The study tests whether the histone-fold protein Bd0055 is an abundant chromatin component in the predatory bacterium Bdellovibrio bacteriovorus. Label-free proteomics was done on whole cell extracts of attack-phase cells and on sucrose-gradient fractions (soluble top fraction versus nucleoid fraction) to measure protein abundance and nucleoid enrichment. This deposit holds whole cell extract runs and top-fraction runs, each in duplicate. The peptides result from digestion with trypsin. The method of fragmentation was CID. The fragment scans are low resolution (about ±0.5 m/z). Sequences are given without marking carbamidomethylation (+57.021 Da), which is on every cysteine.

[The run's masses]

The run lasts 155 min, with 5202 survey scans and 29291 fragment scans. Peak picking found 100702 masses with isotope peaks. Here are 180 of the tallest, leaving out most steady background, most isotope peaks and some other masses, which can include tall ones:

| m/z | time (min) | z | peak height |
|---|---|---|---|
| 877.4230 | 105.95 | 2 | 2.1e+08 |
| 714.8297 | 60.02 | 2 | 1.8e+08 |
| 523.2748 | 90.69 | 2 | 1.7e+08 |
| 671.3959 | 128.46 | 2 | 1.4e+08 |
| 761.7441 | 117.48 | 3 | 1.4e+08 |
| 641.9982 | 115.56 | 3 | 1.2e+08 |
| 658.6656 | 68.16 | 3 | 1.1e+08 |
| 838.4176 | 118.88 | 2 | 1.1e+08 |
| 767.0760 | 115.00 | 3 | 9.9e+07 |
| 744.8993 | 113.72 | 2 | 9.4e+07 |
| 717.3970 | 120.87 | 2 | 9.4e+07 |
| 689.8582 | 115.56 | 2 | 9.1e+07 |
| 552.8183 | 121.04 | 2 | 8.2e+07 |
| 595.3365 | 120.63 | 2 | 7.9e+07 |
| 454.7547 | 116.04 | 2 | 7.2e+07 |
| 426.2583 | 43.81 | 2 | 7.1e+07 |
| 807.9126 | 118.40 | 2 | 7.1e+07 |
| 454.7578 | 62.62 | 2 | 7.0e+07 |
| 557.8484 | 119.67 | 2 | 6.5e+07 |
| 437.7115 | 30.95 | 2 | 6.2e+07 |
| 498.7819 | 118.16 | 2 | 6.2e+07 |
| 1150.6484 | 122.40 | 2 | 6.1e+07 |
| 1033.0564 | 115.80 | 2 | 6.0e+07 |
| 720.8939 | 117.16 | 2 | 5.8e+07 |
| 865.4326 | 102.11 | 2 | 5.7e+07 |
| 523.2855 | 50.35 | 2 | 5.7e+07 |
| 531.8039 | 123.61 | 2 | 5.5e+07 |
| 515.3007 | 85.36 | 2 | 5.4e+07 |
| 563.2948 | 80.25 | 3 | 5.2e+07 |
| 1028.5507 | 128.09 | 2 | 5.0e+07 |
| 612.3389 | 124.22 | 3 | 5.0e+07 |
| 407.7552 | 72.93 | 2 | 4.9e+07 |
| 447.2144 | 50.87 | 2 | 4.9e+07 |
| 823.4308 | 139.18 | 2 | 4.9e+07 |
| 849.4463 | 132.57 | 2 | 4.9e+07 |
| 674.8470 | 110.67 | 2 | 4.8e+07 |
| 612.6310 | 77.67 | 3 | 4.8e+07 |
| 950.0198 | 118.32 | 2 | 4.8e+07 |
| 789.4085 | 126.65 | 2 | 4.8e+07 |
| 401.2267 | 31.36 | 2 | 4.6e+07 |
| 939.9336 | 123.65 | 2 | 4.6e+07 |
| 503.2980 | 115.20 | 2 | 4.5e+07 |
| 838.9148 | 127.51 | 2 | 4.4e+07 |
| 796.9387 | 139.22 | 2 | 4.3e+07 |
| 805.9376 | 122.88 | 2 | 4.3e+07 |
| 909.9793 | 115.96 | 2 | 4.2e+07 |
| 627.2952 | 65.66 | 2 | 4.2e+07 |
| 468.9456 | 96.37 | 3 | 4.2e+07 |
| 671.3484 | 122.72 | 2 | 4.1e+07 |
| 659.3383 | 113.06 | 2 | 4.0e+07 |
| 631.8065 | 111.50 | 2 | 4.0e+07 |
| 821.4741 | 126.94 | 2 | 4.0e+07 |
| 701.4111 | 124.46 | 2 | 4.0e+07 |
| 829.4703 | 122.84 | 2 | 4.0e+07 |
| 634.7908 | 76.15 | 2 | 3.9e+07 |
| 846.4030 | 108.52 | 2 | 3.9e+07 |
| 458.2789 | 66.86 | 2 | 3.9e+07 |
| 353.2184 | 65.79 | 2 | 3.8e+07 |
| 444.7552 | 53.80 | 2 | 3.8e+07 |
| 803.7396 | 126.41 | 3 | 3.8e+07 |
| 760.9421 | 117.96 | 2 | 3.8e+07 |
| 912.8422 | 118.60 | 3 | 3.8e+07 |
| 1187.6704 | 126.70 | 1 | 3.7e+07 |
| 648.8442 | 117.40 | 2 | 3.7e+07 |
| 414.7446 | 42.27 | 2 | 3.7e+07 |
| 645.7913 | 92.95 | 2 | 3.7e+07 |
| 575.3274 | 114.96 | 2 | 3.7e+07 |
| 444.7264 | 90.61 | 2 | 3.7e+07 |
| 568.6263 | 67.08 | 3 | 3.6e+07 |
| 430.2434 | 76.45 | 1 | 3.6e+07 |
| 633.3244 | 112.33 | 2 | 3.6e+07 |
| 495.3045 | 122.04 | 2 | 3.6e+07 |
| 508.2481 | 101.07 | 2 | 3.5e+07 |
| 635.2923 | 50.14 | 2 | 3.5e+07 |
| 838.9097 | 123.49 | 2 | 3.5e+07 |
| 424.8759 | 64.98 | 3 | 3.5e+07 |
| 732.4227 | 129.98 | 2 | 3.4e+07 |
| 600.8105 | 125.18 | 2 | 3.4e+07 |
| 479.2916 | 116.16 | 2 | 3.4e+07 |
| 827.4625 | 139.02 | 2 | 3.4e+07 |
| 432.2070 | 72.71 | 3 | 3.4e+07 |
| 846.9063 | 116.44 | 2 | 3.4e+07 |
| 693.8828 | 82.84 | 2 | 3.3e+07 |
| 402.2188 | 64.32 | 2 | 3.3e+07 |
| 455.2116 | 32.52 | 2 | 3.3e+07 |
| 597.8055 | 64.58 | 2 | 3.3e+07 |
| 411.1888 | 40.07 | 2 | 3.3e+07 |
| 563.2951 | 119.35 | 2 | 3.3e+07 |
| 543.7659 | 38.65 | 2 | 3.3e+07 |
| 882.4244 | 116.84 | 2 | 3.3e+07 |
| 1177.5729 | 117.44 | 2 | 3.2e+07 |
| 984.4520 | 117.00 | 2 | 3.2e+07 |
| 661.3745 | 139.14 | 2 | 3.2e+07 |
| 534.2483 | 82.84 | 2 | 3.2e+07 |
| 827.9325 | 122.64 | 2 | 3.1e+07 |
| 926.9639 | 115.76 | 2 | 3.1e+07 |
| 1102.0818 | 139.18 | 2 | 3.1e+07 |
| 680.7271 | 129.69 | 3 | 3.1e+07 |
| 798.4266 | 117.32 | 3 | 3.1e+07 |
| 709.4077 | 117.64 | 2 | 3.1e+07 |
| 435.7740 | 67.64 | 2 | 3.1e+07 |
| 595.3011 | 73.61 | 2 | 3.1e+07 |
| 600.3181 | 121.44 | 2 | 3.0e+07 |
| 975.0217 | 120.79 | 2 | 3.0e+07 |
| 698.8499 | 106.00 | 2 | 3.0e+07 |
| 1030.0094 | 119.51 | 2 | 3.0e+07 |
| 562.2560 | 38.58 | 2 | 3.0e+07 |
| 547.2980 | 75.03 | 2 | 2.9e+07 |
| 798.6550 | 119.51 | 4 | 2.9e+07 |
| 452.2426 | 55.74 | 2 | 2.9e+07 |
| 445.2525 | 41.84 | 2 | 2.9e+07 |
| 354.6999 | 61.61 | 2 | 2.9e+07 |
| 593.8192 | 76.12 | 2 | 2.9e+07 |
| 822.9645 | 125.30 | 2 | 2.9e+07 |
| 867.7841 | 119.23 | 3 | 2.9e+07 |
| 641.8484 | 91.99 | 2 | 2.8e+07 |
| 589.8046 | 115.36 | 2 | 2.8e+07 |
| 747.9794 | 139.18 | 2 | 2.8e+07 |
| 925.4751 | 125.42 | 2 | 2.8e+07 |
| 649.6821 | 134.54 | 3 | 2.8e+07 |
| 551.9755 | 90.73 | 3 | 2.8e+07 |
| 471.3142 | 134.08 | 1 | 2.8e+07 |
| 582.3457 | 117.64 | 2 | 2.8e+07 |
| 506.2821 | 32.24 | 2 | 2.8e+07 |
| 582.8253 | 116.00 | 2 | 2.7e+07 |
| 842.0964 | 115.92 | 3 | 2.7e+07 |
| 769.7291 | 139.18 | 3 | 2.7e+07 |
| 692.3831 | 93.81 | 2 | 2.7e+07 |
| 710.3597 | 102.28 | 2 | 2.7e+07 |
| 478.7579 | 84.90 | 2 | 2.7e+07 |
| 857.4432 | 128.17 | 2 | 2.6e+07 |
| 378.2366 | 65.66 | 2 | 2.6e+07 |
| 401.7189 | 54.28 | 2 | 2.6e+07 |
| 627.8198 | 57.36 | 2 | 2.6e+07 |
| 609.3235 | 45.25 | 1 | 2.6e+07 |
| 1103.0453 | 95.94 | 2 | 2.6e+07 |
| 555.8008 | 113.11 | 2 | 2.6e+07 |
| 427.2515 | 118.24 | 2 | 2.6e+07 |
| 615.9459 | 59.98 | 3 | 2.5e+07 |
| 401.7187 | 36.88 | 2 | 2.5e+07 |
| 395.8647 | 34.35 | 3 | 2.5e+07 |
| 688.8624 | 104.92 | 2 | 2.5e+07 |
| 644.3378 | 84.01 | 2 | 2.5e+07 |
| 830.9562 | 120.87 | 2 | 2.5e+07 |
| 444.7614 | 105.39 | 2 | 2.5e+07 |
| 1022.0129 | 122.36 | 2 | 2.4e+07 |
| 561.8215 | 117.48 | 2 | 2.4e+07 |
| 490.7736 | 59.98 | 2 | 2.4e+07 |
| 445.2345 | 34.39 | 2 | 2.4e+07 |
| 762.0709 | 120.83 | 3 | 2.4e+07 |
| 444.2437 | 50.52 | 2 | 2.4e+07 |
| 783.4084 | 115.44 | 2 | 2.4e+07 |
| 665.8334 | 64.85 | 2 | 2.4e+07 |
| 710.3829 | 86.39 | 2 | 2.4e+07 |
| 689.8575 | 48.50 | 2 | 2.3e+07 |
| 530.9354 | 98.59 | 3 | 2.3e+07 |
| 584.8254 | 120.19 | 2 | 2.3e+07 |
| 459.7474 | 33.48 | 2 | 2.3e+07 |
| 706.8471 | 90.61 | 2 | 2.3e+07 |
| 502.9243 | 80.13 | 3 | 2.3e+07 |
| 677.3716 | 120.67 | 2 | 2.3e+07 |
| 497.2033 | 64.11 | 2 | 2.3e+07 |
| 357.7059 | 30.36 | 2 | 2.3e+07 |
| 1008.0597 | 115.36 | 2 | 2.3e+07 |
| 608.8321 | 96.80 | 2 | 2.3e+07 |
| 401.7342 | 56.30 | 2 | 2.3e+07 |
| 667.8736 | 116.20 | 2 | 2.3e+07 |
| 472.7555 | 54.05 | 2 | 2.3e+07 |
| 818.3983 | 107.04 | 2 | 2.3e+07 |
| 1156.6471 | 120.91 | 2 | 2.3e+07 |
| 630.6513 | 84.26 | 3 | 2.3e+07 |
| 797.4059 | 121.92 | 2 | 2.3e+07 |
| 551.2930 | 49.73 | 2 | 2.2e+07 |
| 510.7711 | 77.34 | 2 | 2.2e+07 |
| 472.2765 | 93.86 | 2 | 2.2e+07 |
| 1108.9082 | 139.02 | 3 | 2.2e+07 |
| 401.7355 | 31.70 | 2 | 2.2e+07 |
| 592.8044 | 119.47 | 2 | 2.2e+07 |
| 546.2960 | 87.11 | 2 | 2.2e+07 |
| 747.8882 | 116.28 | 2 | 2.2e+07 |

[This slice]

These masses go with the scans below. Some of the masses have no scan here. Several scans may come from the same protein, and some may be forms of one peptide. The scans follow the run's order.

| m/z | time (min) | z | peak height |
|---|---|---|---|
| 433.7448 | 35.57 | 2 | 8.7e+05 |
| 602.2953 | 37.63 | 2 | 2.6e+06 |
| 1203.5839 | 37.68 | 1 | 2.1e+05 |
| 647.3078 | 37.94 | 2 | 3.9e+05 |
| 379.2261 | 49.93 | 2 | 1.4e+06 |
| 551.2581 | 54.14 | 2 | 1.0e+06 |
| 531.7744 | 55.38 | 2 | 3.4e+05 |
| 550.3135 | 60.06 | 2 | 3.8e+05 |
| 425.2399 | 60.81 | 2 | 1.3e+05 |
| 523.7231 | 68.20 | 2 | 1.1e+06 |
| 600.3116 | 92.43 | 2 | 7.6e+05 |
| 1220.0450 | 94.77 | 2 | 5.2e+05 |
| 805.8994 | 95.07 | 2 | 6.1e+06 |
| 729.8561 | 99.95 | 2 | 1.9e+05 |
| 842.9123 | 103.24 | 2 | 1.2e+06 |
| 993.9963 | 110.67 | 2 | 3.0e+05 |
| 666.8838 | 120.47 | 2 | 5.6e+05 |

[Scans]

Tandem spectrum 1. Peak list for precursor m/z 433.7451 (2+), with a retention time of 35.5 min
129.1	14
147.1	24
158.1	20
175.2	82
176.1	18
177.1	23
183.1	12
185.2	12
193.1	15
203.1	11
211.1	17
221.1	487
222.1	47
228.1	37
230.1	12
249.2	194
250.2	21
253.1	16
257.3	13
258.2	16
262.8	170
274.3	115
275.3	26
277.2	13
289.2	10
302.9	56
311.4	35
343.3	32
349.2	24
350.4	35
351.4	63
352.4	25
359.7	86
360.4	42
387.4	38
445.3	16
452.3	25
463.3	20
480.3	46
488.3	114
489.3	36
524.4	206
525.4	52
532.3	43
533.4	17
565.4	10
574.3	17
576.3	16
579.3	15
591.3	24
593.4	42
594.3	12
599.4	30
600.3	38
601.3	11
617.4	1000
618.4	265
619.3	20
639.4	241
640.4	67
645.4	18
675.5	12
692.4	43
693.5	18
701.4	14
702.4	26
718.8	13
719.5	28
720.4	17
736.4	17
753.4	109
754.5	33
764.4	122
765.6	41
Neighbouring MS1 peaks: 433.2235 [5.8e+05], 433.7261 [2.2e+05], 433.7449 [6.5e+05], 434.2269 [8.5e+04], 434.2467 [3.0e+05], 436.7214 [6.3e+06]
Putative peptide: INDHLVR, 99%
From: Histidine--tRNA ligase (hisS, P60913)
Fragment assignments: {"y5": 639.4, "y4": 524.4, "y4 2+": 262.8, "y2": 274.3, "y6": 753.4, "y1": 175.2, "y5 iso1": 640.4, "y4 iso1": 525.4, "b4": 480.3, "b6": 692.4, "b5": 593.4, "y3": 387.4, "b2": 228.1, "y6 iso1": 754.5, "b3": 343.3, "a4": 452.3, "b6 iso1": 693.5, "b5 iso1": 594.3}

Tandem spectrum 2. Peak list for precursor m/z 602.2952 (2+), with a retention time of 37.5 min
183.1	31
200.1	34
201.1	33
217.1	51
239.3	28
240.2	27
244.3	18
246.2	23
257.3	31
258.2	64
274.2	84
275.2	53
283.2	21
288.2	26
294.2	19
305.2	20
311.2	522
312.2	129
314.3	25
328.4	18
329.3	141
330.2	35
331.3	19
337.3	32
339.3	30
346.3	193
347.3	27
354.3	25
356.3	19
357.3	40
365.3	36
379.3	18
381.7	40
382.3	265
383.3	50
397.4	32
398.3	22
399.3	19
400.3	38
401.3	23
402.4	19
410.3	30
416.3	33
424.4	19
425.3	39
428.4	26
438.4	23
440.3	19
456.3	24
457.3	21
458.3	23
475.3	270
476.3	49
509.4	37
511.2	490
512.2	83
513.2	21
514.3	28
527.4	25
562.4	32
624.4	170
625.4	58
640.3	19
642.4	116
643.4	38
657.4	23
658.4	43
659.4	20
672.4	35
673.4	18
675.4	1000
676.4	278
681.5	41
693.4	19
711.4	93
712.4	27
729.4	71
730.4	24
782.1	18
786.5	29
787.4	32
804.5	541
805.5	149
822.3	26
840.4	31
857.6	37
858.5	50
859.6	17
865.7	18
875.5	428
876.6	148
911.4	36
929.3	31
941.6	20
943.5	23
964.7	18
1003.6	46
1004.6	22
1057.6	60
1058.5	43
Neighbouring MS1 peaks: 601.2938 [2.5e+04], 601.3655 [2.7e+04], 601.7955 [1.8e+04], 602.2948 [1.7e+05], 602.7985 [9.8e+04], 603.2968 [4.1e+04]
Putative peptide: EAQAEISEAQK, 99%
From: Uncharacterized protein (Bd3304, Q6MI66)
Fragment assignments: {"y6": 675.4, "y7": 804.5, "b3-H2O": 311.2, "b5-H2O": 511.2, "y8": 875.5, "y6 iso1": 676.4, "y4": 475.3, "b4-H2O": 382.3, "y3": 346.3, "b6-H2O": 624.4, "y7 iso1": 805.5, "y8 iso1": 876.6, "b3 or y3-NH3": 329.3, "b6": 642.4, "b7-H2O": 711.4, "b7": 729.4, "y2-NH3": 258.2, "y2": 275.2, "y4 iso1": 476.3, "y9": 1003.6, "y6-NH3": 658.4, "b4": 400.3, "b6 iso1": 643.4, "y8-H2O": 857.6, "b9-H2O": 911.4, "y5": 562.4, "y7-NH3": 787.4, "b2-H2O": 183.1, "b8-H2O": 840.4, "y7-H2O": 786.5, "b7 iso1": 730.4, "y6-H2O": 657.4, "y4-NH3": 458.3, "y9 iso1": 1004.6, "y6-NH3 iso1": 659.4}

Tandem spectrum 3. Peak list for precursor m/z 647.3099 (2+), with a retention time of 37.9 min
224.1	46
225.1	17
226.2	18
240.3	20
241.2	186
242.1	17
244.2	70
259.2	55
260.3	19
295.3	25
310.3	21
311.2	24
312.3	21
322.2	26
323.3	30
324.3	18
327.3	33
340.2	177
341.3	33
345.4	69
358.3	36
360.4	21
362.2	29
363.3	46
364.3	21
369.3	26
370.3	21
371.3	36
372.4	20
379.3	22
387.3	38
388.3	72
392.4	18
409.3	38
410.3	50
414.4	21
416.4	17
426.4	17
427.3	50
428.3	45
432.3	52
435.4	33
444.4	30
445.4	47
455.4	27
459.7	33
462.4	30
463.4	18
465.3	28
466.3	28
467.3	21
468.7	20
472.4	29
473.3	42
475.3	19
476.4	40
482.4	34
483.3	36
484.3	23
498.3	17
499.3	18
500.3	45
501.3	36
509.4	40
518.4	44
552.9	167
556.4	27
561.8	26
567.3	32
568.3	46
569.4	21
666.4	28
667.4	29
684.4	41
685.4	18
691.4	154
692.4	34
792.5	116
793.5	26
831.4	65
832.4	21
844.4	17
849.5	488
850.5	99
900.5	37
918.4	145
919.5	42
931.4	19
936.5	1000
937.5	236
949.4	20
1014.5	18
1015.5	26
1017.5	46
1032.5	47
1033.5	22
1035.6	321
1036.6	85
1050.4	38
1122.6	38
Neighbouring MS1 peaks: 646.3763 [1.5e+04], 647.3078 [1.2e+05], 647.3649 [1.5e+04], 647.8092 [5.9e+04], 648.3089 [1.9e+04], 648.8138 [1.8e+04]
Putative peptide: NGSVSGTVCSTPK, 99%
From: Uncharacterized protein (Bd3304, Q6MI66)
Fragment assignments: {"y9": 936.5, "y8": 849.5, "y10": 1035.6, "y9 iso1": 937.5, "b3-H2O": 241.2, "b4-H2O": 340.2, "y11-H2O 2+": 552.9, "y6": 691.4, "y9-H2O": 918.4, "y7": 792.5, "y8 iso1": 850.5, "y10 iso1": 1036.6, "y2": 244.2, "y3": 345.4, "y8-H2O": 831.4, "b3": 259.2, "y4": 432.3, "b5-H2O": 427.3, "b11-H2O": 1032.5, "b5": 445.4, "b8-H2O": 684.4, "y11": 1122.6, "b4": 358.3, "y6 iso1": 692.4, "y3-H2O": 327.3, "y7 iso1": 793.5, "b10": 949.4, "b10-H2O": 931.4, "b9-H2O": 844.4}

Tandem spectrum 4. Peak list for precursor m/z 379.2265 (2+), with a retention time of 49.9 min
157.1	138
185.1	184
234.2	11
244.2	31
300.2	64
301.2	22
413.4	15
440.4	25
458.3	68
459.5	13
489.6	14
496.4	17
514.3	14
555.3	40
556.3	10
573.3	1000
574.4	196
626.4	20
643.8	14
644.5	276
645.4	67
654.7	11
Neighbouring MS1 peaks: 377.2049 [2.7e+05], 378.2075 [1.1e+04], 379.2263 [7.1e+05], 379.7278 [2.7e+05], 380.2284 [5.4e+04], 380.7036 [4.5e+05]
Putative peptide: LADLTPK, 99%
From: Histidine--tRNA ligase (hisS, P60913) (or a close relative)
Fragment assignments: {"y5": 573.3, "y6": 644.5, "y5 iso1": 574.4, "b2": 185.1, "a2": 157.1, "y4": 458.3, "y6 iso1": 645.4, "b3": 300.2, "y5-H2O": 555.3, "y2": 244.2, "y4-H2O": 440.4, "y6-H2O": 626.4, "b5": 514.3, "y4 iso1": 459.5}

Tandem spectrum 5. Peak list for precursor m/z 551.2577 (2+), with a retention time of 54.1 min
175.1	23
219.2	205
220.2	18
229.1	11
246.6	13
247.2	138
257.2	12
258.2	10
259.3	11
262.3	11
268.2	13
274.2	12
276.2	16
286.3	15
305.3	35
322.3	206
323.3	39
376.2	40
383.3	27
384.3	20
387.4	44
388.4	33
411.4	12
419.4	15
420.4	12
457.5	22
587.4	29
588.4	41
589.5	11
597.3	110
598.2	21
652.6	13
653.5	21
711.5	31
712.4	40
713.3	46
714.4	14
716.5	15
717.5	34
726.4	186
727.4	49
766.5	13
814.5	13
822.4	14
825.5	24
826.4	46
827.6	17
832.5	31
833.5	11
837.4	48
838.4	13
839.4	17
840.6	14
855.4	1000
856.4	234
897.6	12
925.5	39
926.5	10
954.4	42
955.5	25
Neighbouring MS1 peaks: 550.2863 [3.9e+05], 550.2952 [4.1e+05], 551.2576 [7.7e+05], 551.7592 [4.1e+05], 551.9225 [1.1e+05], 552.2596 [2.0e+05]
Putative peptide: FVEESAYEK, 99%
From: Histidine--tRNA ligase (hisS, P60913)
Fragment assignments: {"y7": 855.4, "y7 iso1": 856.4, "a2": 219.2, "y6": 726.4, "b2": 247.2, "y5": 597.3, "y6 iso1": 727.4, "y7-H2O": 837.4, "b7": 826.4, "y8": 954.4, "b3": 376.2, "y5 iso1": 598.2, "b7 iso1": 827.6}

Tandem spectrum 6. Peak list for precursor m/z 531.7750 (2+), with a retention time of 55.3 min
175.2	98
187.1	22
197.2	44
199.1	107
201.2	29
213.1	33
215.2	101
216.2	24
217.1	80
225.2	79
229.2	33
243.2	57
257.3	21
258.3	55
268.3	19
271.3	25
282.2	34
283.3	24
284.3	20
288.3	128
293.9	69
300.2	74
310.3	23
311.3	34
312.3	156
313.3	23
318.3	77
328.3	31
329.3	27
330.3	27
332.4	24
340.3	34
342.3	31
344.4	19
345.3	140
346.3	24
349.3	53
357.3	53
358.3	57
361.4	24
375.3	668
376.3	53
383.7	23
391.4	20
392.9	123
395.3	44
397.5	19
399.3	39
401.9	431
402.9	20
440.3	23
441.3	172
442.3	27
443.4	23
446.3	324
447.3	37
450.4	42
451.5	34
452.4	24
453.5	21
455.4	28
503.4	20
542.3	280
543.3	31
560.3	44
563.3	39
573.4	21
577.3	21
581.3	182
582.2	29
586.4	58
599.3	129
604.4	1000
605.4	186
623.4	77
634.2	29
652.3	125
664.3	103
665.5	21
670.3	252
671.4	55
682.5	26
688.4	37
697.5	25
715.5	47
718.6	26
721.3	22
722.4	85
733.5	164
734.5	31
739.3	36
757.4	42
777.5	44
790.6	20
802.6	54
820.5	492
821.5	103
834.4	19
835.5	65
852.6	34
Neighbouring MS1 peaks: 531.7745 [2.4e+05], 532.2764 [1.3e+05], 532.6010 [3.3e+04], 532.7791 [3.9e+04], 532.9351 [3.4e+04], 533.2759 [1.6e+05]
Putative peptide: ELSETGASLR, 99%
From: histidine kinase (pilS, Q6MMW1)
Fragment assignments: {"y6": 604.4, "y3": 375.3, "y8": 820.5, "y8-H2O 2+": 401.9, "y4": 446.3, "b5-H2O": 542.3, "b7-H2O": 670.3, "y6 iso1": 605.4, "b4-H2O": 441.3, "y7": 733.5, "b3-H2O": 312.3, "b6-H2O": 599.3, "y2": 288.3, "y8 iso1": 821.5, "a2": 215.2, "y1": 175.2, "b2-H2O": 225.2, "y6-H2O": 586.4, "b2": 243.2, "b7-H2O iso1": 671.4, "y3 iso1": 376.3, "y7-H2O": 715.5, "b5": 560.3, "b8-H2O": 757.4, "y4 iso1": 447.3, "b7": 688.4, "y7 iso1": 734.5, "b5-H2O iso1": 543.3, "b4-H2O iso1": 442.3, "b3": 330.3, "y2-NH3": 271.3, "y5": 503.4}

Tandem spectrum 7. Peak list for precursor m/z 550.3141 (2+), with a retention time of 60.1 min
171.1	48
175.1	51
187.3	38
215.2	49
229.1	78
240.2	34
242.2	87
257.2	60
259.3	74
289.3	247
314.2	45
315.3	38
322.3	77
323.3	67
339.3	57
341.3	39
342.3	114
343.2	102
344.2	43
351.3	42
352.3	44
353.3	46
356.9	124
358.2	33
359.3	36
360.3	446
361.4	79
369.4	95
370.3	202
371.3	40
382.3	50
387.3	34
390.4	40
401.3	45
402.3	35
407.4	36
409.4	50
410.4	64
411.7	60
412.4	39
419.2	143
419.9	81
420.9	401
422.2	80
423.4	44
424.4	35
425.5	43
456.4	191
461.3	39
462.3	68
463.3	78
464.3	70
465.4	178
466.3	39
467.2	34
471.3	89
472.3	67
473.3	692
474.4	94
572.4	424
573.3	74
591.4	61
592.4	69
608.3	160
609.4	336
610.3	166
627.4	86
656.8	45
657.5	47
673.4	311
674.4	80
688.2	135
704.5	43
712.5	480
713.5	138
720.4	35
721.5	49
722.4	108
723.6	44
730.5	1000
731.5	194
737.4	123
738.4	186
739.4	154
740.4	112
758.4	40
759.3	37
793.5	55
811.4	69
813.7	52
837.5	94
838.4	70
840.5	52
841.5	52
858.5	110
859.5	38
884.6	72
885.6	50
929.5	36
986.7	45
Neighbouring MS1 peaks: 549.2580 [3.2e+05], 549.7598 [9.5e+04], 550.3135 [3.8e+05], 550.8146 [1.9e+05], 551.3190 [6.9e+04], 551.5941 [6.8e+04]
Putative peptide: LGAQGTVLAGGR, 99%
From: Histidine--tRNA ligase (hisS, P60913)
Fragment assignments: {"y8": 730.5, "y5": 473.3, "a8 or y8-H2O": 712.5, "y4": 360.3, "y6": 572.4, "y9-H2O 2+": 420.9, "b7-H2O": 609.4, "y7": 673.4, "y3": 289.3, "b4": 370.3, "y8 iso1": 731.5, "y5-NH3 or y10-H2O 2+": 456.4, "y10 2+": 465.4, "y8-H2O 2+": 356.9, "a4 or y4-H2O": 342.3, "y9": 858.5, "b8-H2O": 722.4, "y5 iso1": 474.4, "b3": 242.2, "b7": 627.4, "y7 iso1": 674.4, "y4 iso1": 361.4, "y6 iso1": 573.3, "b9": 811.4, "b9-H2O": 793.5, "y9-NH3": 841.5, "y1": 175.1, "y2-NH3": 215.2, "b2": 171.1, "y11": 986.7, "b8-H2O iso1": 723.6, "b4-H2O": 352.3, "b4 iso1": 371.3, "y9 iso1": 859.5, "y10": 929.5}

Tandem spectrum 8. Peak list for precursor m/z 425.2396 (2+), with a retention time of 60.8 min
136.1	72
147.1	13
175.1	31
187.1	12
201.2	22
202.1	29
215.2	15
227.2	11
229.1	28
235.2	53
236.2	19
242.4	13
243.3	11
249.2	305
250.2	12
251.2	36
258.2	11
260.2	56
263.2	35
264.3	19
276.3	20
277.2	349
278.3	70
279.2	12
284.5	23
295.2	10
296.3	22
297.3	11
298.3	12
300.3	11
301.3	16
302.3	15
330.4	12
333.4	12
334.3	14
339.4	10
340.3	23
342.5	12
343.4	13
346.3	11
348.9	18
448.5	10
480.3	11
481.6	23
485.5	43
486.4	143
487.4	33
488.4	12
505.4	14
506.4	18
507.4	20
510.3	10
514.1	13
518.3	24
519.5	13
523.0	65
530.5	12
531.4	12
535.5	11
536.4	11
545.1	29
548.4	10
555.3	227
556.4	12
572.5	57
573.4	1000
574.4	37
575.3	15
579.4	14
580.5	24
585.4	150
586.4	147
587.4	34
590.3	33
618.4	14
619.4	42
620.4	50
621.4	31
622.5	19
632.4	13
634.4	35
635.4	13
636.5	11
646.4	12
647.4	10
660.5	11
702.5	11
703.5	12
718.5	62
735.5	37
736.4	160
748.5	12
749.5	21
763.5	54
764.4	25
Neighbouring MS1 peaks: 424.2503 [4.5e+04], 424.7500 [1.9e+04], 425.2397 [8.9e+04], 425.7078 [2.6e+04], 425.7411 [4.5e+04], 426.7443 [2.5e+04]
Putative peptide: IYSPELK, 65%
From: histidine kinase (pilS, Q6MMW1), if the peptide is right
Fragment assignments: {"y5": 573.4, "b2": 277.2, "a2": 249.2, "y5-H2O": 555.3, "y6": 736.4, "y4": 486.4, "Imm-Y": 136.1, "y6-H2O": 718.5, "y2": 260.2, "y5 iso1": 574.4, "y4 iso1": 487.4, "b5": 590.3}

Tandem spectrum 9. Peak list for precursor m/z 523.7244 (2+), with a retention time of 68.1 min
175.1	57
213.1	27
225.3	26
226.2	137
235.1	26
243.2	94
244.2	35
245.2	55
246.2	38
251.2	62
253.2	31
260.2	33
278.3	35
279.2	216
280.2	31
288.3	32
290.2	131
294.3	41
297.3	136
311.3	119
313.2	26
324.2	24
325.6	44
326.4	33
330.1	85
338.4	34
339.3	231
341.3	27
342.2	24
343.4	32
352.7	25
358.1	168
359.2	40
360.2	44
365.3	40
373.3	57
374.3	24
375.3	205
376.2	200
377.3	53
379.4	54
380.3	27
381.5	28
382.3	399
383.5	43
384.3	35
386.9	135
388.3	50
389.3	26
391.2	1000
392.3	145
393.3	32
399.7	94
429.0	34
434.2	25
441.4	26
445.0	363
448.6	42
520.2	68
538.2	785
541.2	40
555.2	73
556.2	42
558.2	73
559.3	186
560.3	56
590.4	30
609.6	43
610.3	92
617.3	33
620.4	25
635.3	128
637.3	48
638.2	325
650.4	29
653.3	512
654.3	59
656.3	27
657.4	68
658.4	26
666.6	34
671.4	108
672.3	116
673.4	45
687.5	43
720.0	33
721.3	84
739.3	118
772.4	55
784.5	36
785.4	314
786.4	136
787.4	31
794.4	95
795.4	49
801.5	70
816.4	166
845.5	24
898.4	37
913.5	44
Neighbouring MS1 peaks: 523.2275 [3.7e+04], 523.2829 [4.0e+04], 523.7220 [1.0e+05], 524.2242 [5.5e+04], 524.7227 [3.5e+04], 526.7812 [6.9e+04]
Putative peptide: ETYDFTDR, 99%
From: Histidine--tRNA ligase (hisS, P60913)
Fragment assignments: {"y3": 391.2, "y4": 538.2, "y5": 653.3, "b5-H2O": 638.2, "y6": 816.4, "y3 iso1": 392.3, "y2": 290.2, "y5-H2O": 635.3, "b6-H2O": 739.3, "y6-H2O 2+": 399.7, "y4-H2O": 520.2, "y5 iso1": 654.3, "y1": 175.1, "b5": 656.3, "b2-H2O": 213.1}

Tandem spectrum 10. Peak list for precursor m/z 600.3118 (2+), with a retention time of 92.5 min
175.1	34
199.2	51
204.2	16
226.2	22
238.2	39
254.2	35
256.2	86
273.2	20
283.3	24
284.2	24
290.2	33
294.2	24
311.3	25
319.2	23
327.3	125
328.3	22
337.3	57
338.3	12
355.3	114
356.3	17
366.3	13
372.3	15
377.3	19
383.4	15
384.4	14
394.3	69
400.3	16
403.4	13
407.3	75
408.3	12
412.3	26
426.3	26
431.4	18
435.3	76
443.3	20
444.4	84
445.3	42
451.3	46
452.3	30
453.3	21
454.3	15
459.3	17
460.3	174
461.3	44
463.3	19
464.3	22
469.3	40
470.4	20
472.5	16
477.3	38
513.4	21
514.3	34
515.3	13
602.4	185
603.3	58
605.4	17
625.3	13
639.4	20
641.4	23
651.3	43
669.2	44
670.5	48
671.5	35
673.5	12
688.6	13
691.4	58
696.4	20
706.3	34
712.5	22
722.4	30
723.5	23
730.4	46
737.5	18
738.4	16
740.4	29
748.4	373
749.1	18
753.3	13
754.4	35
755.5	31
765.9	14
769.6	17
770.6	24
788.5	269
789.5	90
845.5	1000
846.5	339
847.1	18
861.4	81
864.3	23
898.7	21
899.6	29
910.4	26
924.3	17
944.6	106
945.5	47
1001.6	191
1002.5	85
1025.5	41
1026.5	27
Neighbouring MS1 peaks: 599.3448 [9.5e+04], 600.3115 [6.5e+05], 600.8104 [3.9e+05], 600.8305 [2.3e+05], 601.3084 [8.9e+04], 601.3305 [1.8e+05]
Putative peptide: TPGVGWAAGIDR, 99%
From: Histidine--tRNA ligase (hisS, P60913)
Fragment assignments: {"y8": 845.5, "y8 iso1": 846.5, "y7": 788.5, "y10": 1001.6, "y6": 602.4, "y4": 460.3, "a4": 327.3, "b4": 355.3, "y9": 944.6, "y7 iso1": 789.5, "b3": 256.2, "y10 iso1": 1002.5, "b5-H2O": 394.3, "y6 iso1": 603.3, "b4-H2O": 337.3, "b2": 199.2, "y9 iso1": 945.5, "y4 iso1": 461.3, "b7-H2O": 651.3, "b11": 1025.5, "b3-H2O": 238.2, "y5-NH3": 514.3, "y1": 175.1, "y2": 290.2, "b8-H2O": 722.4, "b8": 740.4, "b11 iso1": 1026.5, "b5": 412.3, "a7": 641.4, "y4-NH3": 443.3, "b4 iso1": 356.3, "y5-NH3 iso1": 515.3}

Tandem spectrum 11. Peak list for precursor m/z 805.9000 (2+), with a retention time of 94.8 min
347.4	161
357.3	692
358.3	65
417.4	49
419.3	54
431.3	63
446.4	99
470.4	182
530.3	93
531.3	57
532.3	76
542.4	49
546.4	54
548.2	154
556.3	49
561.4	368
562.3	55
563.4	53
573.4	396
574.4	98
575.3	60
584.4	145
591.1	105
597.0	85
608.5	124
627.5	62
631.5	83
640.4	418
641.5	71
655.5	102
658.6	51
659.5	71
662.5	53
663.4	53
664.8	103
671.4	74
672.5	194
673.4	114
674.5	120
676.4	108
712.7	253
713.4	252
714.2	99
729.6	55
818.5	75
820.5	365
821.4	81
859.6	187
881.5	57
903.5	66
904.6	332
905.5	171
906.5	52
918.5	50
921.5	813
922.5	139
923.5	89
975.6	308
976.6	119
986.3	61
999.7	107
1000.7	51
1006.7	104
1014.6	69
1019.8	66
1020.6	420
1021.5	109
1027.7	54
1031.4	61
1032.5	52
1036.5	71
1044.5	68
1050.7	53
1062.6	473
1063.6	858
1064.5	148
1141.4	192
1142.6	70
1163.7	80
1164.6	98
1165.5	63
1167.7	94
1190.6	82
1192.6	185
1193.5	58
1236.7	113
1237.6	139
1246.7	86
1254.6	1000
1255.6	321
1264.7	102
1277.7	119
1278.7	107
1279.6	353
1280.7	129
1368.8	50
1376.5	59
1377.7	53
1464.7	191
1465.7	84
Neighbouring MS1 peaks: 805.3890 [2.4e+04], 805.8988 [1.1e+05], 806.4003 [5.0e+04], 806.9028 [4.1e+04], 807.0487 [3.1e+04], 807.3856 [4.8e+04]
Putative peptide: AFISEGM(ox)M(ox)QNLPLK, 99%
From: Histidine--tRNA ligase (hisS, P60913)
Fragment assignments: {"b11": 1254.6, "y9": 1063.6, "y3": 357.3, "y11 2+": 640.4, "y11": 1279.6, "b11 iso1": 1255.6, "b10": 1141.4, "b13": 1464.7, "y7": 859.6, "y10": 1192.6, "y4": 470.4, "b5": 548.2, "y9 iso1": 1064.5, "y5": 584.4, "b11-NH3": 1237.6, "y11 iso1": 1280.7, "b11-H2O": 1236.7, "y8": 1006.7, "b5-H2O": 530.3, "y10 2+": 597.0, "b13 iso1": 1465.7, "y9 2+": 532.3, "b10 iso1": 1142.6, "y3 iso1": 358.3, "y10 iso1": 1193.5, "b8-H2O": 881.5, "b9": 1027.7, "b4": 419.3}

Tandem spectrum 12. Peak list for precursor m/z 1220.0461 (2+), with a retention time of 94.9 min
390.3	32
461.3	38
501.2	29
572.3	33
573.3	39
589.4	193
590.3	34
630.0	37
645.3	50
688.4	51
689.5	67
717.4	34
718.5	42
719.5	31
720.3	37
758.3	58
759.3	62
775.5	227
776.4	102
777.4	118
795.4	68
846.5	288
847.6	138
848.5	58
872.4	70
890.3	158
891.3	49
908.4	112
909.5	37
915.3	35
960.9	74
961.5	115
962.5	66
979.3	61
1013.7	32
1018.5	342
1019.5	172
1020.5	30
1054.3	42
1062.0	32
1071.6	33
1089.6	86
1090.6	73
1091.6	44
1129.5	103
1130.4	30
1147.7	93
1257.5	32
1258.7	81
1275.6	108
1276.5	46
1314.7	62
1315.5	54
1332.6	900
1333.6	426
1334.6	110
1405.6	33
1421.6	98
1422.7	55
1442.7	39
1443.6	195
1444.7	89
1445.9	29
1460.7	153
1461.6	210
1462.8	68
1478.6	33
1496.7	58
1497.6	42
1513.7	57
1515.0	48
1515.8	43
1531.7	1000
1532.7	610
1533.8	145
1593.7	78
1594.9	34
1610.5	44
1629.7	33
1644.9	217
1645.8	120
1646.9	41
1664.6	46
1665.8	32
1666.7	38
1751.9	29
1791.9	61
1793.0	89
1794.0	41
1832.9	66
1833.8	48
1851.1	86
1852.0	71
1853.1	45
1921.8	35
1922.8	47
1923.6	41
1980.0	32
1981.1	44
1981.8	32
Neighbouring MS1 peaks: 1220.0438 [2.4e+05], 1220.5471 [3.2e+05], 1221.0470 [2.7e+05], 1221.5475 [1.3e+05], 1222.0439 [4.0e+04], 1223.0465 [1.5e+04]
Putative peptide: GMGASDEFIAQGQEGDASVQAGGTR, 99%
From: Uncharacterized protein (Bd3304, Q6MI66)
Fragment assignments: {"y16": 1531.7, "y14": 1332.6, "y16 iso1": 1532.7, "y14 iso1": 1333.6, "y11": 1018.5, "y9": 846.5, "y8": 775.5, "y17": 1644.9, "b15-NH3": 1461.6, "y15-NH3": 1443.6, "y6": 589.4, "y11 iso1": 1019.5, "b9-H2O": 890.3, "y15": 1460.7, "y9 iso1": 847.6, "y17 iso1": 1645.8, "b8-H2O": 777.4, "y10": 961.5, "b9": 908.4, "y13 or b13-NH3": 1275.6, "y12-H2O": 1129.5, "y8 iso1": 776.4, "b14": 1421.6, "y12": 1147.7, "y15-NH3 iso1": 1444.7, "b11-H2O": 1089.6, "b16": 1593.7, "b8": 795.4, "y10 iso1": 962.5, "b19-H2O": 1832.9, "y14-H2O": 1314.7, "y18": 1791.9, "y8-NH3": 758.3, "y16-H2O": 1513.7, "b14 iso1": 1422.7, "y14-H2O iso1": 1315.5, "y7": 688.4, "b9-H2O iso1": 891.3, "b17": 1664.6, "y15-H2O": 1442.7, "y5": 461.3, "b9 iso1": 909.5, "b16 iso1": 1594.9, "y6 iso1": 590.3, "b15": 1478.6, "y6-NH3": 572.3, "b17 iso1": 1665.8, "y21 2+": 1062.0, "y4": 390.3, "y12-H2O iso1": 1130.4, "b6-H2O": 501.2, "b18": 1751.9}

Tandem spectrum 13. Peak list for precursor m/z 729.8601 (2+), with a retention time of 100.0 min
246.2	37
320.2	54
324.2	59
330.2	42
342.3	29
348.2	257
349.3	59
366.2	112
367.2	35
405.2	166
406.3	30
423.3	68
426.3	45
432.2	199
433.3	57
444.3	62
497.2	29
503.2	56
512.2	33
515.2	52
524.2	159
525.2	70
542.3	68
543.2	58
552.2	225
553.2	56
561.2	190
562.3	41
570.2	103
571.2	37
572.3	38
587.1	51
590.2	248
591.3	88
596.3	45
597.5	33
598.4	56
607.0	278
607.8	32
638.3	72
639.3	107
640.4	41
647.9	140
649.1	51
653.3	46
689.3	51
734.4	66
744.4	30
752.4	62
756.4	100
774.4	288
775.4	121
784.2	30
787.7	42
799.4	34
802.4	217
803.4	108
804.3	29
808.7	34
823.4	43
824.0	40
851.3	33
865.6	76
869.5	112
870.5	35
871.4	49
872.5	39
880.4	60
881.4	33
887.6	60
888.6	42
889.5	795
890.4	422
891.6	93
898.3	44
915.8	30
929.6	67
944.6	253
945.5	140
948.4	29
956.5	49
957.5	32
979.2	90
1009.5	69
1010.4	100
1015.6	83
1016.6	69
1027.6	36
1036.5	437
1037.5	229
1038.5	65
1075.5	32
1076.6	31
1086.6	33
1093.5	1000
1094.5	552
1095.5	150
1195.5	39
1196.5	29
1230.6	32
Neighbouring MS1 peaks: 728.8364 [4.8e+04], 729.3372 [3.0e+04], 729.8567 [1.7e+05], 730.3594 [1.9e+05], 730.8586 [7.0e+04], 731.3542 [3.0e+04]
Putative peptide: EVHGFSIQEWAR, 99%
From: Uncharacterized protein (Bd3304, Q6MI66)
Fragment assignments: {"y9": 1093.5, "y7": 889.5, "y9 iso1": 1094.5, "y8": 1036.5, "y7 iso1": 890.4, "y10-H2O 2+": 607.0, "b3-H2O": 348.2, "y8 iso1": 1037.5, "b5-H2O": 552.2, "y6": 802.4, "y3": 432.2, "y4": 561.2, "b4-H2O": 405.2, "b3": 366.2, "y6 iso1": 803.4, "b6-H2O": 639.3, "b5": 570.2, "b9-NH3": 1010.4, "b9-H2O": 1009.5, "a5": 542.3, "b4": 423.3, "b7-H2O": 752.4, "b8-H2O": 880.4, "y3 iso1": 433.3, "y5": 689.3, "y7-H2O": 871.4, "b8": 898.3, "b6-H2O iso1": 640.4, "y4 iso1": 562.3, "b10-H2O": 1195.5, "y2": 246.2, "b5 iso1": 571.2, "b3 iso1": 367.2, "y10": 1230.6, "y9-H2O": 1075.5, "b4-H2O iso1": 406.3}

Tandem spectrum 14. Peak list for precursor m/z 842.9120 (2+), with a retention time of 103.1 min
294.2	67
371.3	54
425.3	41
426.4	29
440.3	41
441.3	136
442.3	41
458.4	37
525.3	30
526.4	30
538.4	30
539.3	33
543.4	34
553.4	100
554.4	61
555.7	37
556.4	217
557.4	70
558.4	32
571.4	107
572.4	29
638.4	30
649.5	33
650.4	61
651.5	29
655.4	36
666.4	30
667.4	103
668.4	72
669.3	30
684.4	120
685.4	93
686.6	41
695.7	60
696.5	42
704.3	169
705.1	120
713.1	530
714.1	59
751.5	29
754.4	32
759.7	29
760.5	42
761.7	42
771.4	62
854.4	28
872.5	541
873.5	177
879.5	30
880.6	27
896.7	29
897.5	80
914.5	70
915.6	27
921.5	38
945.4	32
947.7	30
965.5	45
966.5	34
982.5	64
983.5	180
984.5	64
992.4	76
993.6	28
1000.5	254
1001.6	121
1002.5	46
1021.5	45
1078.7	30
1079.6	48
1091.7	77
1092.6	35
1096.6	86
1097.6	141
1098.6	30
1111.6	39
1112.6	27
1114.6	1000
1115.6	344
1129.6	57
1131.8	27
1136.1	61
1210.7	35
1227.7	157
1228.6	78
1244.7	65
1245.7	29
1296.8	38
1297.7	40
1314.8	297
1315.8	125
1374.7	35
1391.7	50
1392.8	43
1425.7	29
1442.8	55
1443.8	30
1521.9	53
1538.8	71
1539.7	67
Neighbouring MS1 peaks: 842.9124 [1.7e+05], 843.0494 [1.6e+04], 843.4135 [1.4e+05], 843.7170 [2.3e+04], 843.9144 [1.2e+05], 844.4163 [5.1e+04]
Putative peptide: LEQSLNQTSQDFFK, 99%
From: Histidine--tRNA ligase (hisS, P60913)
Fragment assignments: {"y9": 1114.6, "y7": 872.5, "y12-H2O 2+": 713.1, "y9 iso1": 1115.6, "y11": 1314.8, "y8": 1000.5, "y4": 556.4, "b9-H2O or y8-NH3": 983.5, "y7 iso1": 873.5, "y10": 1227.7, "y9-NH3": 1097.6, "y3": 441.3, "y11 iso1": 1315.8, "b9": 1001.6, "y5": 684.4, "b5": 571.4, "b6-H2O": 667.4, "b5-H2O": 553.4, "b6": 685.4, "y9-H2O": 1096.6, "b8-NH3": 897.5, "y10 iso1": 1228.6, "b13": 1538.8, "b8": 914.5, "y4 iso1": 557.4, "b13 iso1": 1539.7, "y2": 294.2, "b11": 1244.7, "y8-H2O": 982.5, "y6": 771.4, "b10": 1129.6, "y12": 1442.8, "b3": 371.3, "b12": 1391.7, "b9 iso1": 1002.5, "b12 iso1": 1392.8, "y3 iso1": 442.3, "b4-H2O": 440.3, "y11-NH3": 1297.7, "b10-H2O": 1111.6, "y11-H2O": 1296.8, "b4": 458.4, "b12-NH3": 1374.7, "y10-NH3": 1210.7, "a5": 543.4, "y4-NH3": 539.3, "y6-NH3": 754.4, "y12 iso1": 1443.8, "y5-H2O": 666.4, "y9-NH3 iso1": 1098.6, "y12-NH3": 1425.7, "b11 iso1": 1245.7, "b5 iso1": 572.4, "y7-H2O": 854.4, "b8 iso1": 915.6}

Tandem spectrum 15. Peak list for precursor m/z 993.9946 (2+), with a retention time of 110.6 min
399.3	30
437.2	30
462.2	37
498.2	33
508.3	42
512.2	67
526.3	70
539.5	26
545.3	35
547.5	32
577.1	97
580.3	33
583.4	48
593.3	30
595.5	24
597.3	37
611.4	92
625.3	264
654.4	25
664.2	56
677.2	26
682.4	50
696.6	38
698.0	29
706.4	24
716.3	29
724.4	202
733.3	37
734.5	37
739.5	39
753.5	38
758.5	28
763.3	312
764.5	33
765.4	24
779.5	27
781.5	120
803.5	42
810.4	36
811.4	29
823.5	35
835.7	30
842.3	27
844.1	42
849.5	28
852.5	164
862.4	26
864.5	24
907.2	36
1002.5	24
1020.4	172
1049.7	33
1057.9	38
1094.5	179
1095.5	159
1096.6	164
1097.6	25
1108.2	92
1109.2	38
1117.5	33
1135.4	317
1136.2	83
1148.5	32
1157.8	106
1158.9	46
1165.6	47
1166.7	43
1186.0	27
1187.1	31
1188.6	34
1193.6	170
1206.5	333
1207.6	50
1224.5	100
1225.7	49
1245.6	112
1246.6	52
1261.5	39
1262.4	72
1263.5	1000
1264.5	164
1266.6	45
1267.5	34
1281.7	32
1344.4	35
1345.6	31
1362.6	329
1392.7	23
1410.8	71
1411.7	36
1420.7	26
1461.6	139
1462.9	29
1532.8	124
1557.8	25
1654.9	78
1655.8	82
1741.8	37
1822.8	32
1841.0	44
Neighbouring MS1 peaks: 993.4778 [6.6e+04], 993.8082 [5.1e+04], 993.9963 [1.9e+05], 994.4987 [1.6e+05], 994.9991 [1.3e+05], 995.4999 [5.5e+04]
Putative peptide: EVIIAVVGADEQGEDESVK, 99%
From: Histidine--tRNA ligase (hisS, P60913)
Fragment assignments: {"y12": 1263.5, "y11": 1206.5, "y13": 1362.6, "y10": 1135.4, "y7": 763.3, "b6": 625.3, "b7": 724.4, "y9": 1020.4, "b11": 1096.6, "b9": 852.5, "y12 iso1": 1264.5, "y14": 1461.6, "y15": 1532.8, "b8": 781.5, "y12-H2O": 1245.6, "b12": 1224.5, "y5": 577.1, "y10 iso1": 1136.2, "b14": 1410.8, "b5": 526.3, "y12-H2O iso1": 1246.6, "b12 iso1": 1225.7, "b5-H2O": 508.3, "a8": 753.5, "a6": 597.3, "b17": 1741.8, "y4": 462.2, "b14 iso1": 1411.7, "y16 2+": 823.5, "y11-H2O": 1188.6, "b13": 1281.7, "b18-H2O": 1822.8, "b4-H2O": 437.2, "b11 iso1": 1097.6, "y9-H2O": 1002.5, "b14-H2O": 1392.7}

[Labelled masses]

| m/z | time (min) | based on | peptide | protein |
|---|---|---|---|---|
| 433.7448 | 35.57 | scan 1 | INDHLVR | hisS |
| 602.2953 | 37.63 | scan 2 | EAQAEISEAQK | Uncharacterized protein (Q6MI66) |
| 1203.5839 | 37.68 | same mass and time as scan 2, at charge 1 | EAQAEISEAQK | Uncharacterized protein (Q6MI66) |
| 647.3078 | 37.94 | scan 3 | NGSVSGTVCSTPK | Uncharacterized protein (Q6MI66) |
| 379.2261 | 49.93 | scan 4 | LADLTPK | hisS (or a close relative) |
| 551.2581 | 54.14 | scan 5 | FVEESAYEK | hisS |
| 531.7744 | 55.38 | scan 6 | ELSETGASLR | pilS |
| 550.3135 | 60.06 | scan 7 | LGAQGTVLAGGR | hisS |
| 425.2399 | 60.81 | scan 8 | IYSPELK (uncertain) | pilS, if the peptide is right |
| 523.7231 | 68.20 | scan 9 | ETYDFTDR | hisS |
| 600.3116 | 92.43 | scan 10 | TPGVGWAAGIDR | hisS |
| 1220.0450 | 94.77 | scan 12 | GMGASDEFIAQGQEGDASVQAGGTR | Uncharacterized protein (Q6MI66) |
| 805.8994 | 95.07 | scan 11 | AFISEGM(ox)M(ox)QNLPLK | hisS |
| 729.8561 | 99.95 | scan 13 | EVHGFSIQEWAR | Uncharacterized protein (Q6MI66) |
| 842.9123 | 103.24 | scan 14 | LEQSLNQTSQDFFK | hisS |
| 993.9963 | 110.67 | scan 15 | EVIIAVVGADEQGEDESVK | hisS |
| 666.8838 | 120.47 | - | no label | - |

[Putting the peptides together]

- Scans 1, 4, 5, 7, 9, 10, 11, 14 and 15: 9 peptides of Histidine--tRNA ligase (hisS, P60913). These scans cover residues 24-32, 66-73, 91-104, 225-238, 253-259, 276-287, 300-318 and 325-343 of its 416 residues. 1 of the peptides could also come from a close relative.
- Scans 2, 3, 12 and 13: 4 peptides of Uncharacterized protein (Bd3304, Q6MI66). These scans cover residues 56-66, 116-152 and 159-171 of its 717 residues.